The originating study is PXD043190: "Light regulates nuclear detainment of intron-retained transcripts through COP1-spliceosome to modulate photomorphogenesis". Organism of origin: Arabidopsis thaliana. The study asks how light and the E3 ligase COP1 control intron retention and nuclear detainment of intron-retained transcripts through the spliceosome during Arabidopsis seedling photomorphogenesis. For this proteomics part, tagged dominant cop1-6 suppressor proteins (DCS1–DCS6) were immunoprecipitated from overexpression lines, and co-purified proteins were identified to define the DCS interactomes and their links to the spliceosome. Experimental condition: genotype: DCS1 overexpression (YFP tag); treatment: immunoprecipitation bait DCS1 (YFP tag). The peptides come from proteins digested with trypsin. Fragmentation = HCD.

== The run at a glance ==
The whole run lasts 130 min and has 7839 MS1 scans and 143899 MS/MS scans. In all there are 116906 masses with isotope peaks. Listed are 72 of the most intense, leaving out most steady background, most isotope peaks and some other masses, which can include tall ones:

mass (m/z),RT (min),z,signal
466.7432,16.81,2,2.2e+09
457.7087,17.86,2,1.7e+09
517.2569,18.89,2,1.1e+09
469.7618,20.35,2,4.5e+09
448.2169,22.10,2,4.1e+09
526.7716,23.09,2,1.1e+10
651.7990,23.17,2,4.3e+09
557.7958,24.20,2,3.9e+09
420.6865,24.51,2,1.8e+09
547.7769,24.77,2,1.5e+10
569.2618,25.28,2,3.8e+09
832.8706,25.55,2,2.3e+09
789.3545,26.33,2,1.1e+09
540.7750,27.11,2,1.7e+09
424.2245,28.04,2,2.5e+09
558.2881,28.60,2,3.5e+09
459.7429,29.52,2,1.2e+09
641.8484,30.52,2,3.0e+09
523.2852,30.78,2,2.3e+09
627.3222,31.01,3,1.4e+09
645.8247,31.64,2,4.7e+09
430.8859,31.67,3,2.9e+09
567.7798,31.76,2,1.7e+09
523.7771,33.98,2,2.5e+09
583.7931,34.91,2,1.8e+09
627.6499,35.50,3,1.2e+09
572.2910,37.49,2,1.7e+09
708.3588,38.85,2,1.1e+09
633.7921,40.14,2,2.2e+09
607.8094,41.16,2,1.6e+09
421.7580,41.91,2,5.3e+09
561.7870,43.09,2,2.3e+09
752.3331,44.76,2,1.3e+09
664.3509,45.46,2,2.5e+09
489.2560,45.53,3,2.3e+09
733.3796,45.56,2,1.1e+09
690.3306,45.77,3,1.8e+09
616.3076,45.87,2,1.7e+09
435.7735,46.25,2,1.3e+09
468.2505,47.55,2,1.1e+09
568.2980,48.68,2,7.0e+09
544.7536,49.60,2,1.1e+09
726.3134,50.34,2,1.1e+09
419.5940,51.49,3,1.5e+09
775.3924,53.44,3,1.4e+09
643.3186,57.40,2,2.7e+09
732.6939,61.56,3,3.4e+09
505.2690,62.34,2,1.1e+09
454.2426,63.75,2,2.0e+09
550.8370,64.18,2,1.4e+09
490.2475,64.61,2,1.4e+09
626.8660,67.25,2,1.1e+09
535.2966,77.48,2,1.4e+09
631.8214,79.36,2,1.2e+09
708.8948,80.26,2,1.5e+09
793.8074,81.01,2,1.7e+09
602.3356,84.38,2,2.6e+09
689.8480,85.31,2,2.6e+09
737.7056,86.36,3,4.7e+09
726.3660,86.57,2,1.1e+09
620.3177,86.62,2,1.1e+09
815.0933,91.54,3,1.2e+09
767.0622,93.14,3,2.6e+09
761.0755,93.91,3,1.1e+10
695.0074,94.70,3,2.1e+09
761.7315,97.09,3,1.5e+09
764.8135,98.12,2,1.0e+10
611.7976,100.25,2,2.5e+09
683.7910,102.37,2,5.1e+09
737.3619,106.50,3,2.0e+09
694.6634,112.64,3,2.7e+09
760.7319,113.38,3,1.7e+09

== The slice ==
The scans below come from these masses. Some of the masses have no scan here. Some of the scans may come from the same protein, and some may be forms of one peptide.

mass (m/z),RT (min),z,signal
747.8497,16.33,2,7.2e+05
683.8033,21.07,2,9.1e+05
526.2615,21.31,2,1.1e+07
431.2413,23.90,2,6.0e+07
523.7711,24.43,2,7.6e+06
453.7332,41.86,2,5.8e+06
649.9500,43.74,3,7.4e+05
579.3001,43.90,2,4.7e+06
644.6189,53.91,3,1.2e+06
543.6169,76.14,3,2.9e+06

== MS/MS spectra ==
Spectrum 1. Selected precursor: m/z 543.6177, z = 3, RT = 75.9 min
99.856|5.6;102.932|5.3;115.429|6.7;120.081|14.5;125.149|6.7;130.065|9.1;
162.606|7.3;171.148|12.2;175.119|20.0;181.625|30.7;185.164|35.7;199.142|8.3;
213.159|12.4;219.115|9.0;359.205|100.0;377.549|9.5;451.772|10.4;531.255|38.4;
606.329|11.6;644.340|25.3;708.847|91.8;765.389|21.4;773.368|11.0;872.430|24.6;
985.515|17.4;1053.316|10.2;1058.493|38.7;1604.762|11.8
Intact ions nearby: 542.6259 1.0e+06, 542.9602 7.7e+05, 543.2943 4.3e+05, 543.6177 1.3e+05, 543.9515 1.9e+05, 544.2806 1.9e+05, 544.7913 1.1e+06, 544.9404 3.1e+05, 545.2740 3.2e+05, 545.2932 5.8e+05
Leading candidate: VISDRDWLLGDPSR
Posterior probability: 99%
Fragment annotation:
y1 +R	175.119
y3 +PS	359.205
y5 +GD	531.255
y6 +L	644.340
y12++	708.847
y13++ +I	765.389
b2 +VI	213.159
b7	872.430
b8 +L	985.515
a2	185.164

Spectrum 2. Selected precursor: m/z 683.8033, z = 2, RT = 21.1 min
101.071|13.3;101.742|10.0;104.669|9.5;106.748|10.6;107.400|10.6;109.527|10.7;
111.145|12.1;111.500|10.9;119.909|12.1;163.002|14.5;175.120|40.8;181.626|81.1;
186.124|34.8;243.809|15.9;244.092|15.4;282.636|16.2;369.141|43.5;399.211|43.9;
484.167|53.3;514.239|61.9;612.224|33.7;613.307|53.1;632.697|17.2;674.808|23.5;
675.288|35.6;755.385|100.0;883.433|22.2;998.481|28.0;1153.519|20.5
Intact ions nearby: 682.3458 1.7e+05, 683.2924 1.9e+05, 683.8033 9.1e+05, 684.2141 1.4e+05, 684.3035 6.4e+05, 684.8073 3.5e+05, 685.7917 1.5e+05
Leading candidate: (pyro)-QEQDQAAVDSHR
Posterior probability: 99%
Fragment annotation:
y1 +R	175.120
y3 +SH	399.211
y4 +D	514.239
y5 +V	613.307
y7 +AA	755.385
y8 +Q	883.433
y9 +D	998.481
b3 +(pyro)-QEQ	369.141
b4 +D	484.167
b5 +Q	612.224
p-H2O++	674.808
p-NH3++	675.288
int. QD	244.092
imm(Q)	101.071

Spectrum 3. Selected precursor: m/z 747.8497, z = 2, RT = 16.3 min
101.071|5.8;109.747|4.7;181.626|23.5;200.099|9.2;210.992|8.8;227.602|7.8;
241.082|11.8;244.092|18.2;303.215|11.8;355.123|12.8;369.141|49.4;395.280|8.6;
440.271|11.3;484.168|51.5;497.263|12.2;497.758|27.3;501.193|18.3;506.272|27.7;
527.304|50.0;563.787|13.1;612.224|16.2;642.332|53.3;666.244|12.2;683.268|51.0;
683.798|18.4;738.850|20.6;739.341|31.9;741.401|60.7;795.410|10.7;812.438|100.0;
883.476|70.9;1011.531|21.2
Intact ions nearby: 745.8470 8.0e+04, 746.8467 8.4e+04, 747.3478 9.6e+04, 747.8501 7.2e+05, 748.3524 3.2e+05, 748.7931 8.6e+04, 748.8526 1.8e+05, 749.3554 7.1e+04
Compared with scan 2, this peptide measures about 128.09 Da heavier. Shared peaks include scan 2's b3, b4 and b5. Moved by the same mass: that scan's y1 to 303.215 (y2 here), y3 to 527.304 (y4 here), y4 to 642.332 (y5 here), y5 to 741.401 (y6 here), y7 to 883.476 (y8 here).
Leading candidate: (pyro)-QEQDQAAVDSHRK
Posterior probability: 99%
Fragment annotation:
y2 +RK	303.215
y3 +H	440.271
y4 +S	527.304
y5 +D	642.332
y6 +V	741.401
y7 +A	812.438
y8 +A	883.476
y9 +Q	1011.531
y9++	506.272
y10++ +D	563.787
b2 +(pyro)-QE	241.082
b3 +Q	369.141
b4 +D	484.168
b5 +Q	612.224
b6 +A	683.268
y7-NH3	795.410
y9-H2O++	497.263
y9-NH3++	497.758
b6-NH3	666.244
p-H2O++	738.850
p-NH3++	739.341
int. QD	244.092
int. EQDQ	501.193
imm(Q)	101.071

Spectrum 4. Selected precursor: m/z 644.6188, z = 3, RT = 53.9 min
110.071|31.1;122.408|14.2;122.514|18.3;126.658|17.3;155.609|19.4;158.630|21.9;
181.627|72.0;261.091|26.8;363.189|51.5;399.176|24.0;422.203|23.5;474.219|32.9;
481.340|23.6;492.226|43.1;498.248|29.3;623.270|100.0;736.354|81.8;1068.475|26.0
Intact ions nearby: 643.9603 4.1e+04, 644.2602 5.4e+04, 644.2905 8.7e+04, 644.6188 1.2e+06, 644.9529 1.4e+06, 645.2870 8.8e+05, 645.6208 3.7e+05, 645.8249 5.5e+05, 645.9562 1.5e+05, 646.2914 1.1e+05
Leading candidate: VNFHPNDNEELMETDK
Posterior probability: 90%
Fragment annotation:
y3 +TDK	363.189
y4 +E	492.226
y5 +M	623.270
y6 +L	736.354
b4	498.248
y4-H2O	474.219
int. ME	261.091
int. NFH	399.176
imm(H)	110.071

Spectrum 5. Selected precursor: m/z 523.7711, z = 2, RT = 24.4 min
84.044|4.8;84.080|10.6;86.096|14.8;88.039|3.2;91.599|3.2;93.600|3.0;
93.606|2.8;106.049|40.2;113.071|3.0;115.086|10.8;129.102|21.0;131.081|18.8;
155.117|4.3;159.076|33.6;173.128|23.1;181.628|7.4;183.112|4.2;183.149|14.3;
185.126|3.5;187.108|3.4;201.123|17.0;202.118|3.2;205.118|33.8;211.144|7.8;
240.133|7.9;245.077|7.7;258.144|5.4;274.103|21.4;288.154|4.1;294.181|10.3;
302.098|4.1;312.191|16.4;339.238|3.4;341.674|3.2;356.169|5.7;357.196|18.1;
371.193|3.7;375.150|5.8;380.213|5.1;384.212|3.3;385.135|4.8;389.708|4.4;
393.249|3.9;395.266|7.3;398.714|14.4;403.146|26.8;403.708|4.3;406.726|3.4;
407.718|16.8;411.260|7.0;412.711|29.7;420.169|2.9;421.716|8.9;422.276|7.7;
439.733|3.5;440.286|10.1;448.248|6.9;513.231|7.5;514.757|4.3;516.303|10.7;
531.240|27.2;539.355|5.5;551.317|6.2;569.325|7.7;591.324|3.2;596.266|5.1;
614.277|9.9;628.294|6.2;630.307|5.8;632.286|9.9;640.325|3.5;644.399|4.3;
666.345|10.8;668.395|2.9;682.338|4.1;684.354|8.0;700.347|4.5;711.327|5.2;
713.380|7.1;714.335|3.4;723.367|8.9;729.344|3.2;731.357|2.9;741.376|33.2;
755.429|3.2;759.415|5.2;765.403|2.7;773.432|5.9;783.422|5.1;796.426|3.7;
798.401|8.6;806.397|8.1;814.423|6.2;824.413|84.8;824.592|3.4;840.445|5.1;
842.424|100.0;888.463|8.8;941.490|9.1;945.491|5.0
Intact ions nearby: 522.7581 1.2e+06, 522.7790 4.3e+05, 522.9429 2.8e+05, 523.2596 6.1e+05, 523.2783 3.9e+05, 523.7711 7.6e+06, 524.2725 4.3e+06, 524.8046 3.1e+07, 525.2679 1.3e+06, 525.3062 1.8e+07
Leading candidate: TGDEKPITVS
Posterior probability: 99%
Fragment annotation:
y1 +S	106.049
y2 +V	205.118
y5 +PIT	516.303
y6 +K	644.399
y7 +E	773.432
y8 +D	888.463
y9 +G	945.491
b2 +TG	159.076
b3 +D	274.103
b4 +E	403.146
b5 +K	531.240
b6 +P	628.294
b7 +I	741.376
b7++	371.193
b8 +T	842.424
b8++	421.716
b9 +V	941.490
y1-H2O	88.039
y2-H2O	187.108
y3-H2O	288.154
y7-H2O	755.429
b4-H2O	385.135
b5-H2O	513.231
b7-H2O	723.367
b8-H2O	824.413
b8-H2O++	412.711
a2	131.081
a4	375.150
a7	713.380
int. TV-CO	173.128
int. TV-H2O	183.112
int. PI-CO	183.149
int. TV	201.123
int. PI	211.144
int. EK-H2O	240.133
int. DE	245.077
int. EK	258.144
int. PIT-H2O	294.181
int. GDE	302.098
int. PIT	312.191
int. KPI	339.238
int. PITV	411.260
int. KPIT	440.286
imm(E-H2O)	84.044
imm(K-NH3)	84.080
imm(L/I)	86.096

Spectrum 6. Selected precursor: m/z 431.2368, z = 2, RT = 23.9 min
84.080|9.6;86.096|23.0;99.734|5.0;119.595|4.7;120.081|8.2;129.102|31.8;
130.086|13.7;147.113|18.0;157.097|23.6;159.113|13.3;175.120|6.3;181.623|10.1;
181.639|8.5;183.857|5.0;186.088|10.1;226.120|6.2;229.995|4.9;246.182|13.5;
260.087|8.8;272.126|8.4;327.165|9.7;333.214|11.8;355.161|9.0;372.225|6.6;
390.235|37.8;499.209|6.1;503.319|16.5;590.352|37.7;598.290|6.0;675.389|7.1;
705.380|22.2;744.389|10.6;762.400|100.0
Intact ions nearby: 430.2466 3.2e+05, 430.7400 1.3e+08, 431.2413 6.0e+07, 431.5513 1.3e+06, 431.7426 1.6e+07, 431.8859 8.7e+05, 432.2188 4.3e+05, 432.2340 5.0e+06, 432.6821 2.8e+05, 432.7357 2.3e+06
Leading candidate: VGDSIGSVK
Posterior probability: 99%
Fragment annotation:
y1 +K	147.113
y2 +V	246.182
y3 +S	333.214
y4 +G	390.235
y5 +I	503.319
y6 +S	590.352
y7 +D	705.380
y8 +G	762.400
b2 +VG	157.097
b3 +D	272.126
y1-NH3	130.086
y4-H2O	372.225
y8-H2O	744.389
b7-H2O	598.290
a2	129.102
int. GDS	260.087
imm(K-NH3)	84.080
imm(L/I)	86.096

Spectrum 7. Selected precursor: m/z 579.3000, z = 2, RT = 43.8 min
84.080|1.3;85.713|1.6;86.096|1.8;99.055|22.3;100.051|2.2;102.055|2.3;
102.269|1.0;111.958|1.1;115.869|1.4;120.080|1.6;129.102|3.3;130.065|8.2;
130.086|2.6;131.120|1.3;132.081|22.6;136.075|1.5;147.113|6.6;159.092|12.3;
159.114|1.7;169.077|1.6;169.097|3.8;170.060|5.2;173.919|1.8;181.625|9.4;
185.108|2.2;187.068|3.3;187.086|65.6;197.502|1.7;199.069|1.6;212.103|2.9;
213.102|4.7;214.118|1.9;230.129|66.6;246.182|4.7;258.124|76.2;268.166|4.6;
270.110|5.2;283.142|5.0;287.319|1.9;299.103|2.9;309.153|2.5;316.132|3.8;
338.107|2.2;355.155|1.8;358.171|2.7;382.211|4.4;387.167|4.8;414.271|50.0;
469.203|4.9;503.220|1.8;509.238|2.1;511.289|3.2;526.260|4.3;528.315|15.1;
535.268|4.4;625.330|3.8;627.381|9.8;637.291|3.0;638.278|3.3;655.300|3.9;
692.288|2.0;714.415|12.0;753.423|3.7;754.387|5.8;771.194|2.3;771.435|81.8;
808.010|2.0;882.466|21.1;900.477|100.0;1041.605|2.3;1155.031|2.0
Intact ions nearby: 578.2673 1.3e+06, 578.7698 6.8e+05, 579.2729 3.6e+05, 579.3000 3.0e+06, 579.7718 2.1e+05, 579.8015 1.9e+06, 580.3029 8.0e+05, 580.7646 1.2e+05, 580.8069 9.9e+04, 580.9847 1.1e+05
Leading candidate: AWEGSVNPAVK
Posterior probability: 99%
Fragment annotation:
y1 +K	147.113
y2 +V	246.182
y4 +PA	414.271
y5 +N	528.315
y6 +V	627.381
y7 +S	714.415
y8 +G	771.435
y9 +E	900.477
b2 +AW	258.124
b3 +E	387.167
y1-H2O	129.102
y1-NH3	130.086
y5-NH3	511.289
y8-H2O	753.423
y9-H2O	882.466
y10-NH3++	535.268
a2	230.129
int. PA	169.097
int. NP	212.103
int. VN	214.118
int. PAV	268.166
int. NPA	283.142
int. WE	316.132
int. GSVN	358.171
int. VNPA	382.211
imm(K-NH3)	84.080
imm(E)	102.055
imm(W)	159.092

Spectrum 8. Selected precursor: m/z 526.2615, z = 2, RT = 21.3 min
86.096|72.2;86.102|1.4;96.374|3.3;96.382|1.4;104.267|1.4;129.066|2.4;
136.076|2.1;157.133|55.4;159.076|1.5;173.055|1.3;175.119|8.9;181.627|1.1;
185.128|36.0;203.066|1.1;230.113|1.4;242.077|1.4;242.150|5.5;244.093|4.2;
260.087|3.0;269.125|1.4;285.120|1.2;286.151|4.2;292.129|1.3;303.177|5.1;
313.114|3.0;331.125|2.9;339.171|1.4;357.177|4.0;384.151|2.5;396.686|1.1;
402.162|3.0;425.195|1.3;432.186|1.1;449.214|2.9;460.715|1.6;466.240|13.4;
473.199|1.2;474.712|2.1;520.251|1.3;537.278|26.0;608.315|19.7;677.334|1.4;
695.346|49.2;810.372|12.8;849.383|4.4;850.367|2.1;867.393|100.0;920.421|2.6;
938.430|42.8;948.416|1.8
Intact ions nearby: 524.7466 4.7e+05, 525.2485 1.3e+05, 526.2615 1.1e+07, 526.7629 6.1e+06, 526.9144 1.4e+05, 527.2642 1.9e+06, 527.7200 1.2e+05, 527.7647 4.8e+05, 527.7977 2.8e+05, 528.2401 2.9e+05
Leading candidate: LAGDSAAYQR
Posterior probability: 99%
Fragment annotation:
y1 +R	175.119
y2 +Q	303.177
y3 +Y	466.240
y4 +A	537.278
y5 +A	608.315
y6 +S	695.346
y7 +D	810.372
y8 +G	867.393
y9 +A	938.430
b2 +LA	185.128
b3 +G	242.150
b4 +D	357.177
y2-NH3	286.151
y3-NH3	449.214
y4-NH3	520.251
y6-H2O	677.334
y7-H2O++	396.686
y8-H2O	849.383
y8-NH3	850.367
y8-H2O++	425.195
y9-H2O	920.421
y9-H2O++	460.715
a2	157.133
int. AG	129.066
int. SA	159.076
int. GD	173.055
int. DS	203.066
int. SAA	230.113
int. GDS-H2O	242.077
int. AGD	244.093
int. GDS	260.087
int. YQ	292.129
int. AGDS	331.125
imm(L/I)	86.096
imm(Y)	136.076

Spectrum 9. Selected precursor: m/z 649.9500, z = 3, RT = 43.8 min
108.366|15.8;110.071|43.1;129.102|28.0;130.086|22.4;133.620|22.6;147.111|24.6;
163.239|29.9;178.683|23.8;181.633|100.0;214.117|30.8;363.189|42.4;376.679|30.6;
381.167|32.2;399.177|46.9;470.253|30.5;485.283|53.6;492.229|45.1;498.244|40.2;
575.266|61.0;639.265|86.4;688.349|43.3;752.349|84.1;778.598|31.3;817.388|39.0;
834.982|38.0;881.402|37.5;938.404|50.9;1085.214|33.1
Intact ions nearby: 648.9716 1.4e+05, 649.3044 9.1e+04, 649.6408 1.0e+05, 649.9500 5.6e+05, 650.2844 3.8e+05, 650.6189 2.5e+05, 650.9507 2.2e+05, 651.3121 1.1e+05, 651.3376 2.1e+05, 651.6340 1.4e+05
Relative to scan 4, the neutral mass is about 15.99 Da heavier. The peaks in common include scan 4's b4, y3 and y4. Shifted by that mass: scan 4's y5 to 639.265, y6 to 752.349.
Leading candidate: VNFHPNDNEELM(ox)ETDK
Posterior probability: 99%
Fragment annotation:
y1 +K	147.111
y3 +TD	363.189
y4 +E	492.229
y5 +M(ox)	639.265
y6 +L	752.349
y6++	376.679
y7 +E	881.402
b2 +VN	214.117
b4 +FH	498.244
b8	938.404
y1-H2O	129.102
y1-NH3	130.086
y5-CH4SO	575.266
y6-CH4SO	688.349
y7-CH4SO	817.388
a4	470.253
int. NFH	399.177
imm(H)	110.071

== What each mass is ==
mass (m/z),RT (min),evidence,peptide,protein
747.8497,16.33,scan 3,(pyro)-QEQDQAAVDSHRK,PED1
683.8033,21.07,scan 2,(pyro)-QEQDQAAVDSHR,PED1
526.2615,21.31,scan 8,LAGDSAAYQR,PED1
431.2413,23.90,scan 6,VGDSIGSVK,At5g43745
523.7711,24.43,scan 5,TGDEKPITVS,PED1 (or a close relative)
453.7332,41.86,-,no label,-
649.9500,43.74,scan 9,VNFHPNDNEELM(ox)ETDK,At5g43745
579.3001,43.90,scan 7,AWEGSVNPAVK,PED1
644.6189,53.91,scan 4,VNFHPNDNEELMETDK,At5g43745
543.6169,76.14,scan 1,VISDRDWLLGDPSR,At5g43745

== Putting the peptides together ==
- Scans 1, 4, 6 and 9: 3 peptides of Putative ion channel POLLUX-like 2 (At5g43745, Q940Y9). These scans cover residues 476-491, 598-606 and 648-661 of its 817 residues.
- Scans 2, 3, 5, 7 and 8: 5 peptides of 3-ketoacyl-CoA thiolase 2, peroxisomal (PED1, Q56WD9). These scans cover residues 35-44, 174-184, 212-224 and 250-259 of its 462 residues. 1 of the peptides could also come from a close relative.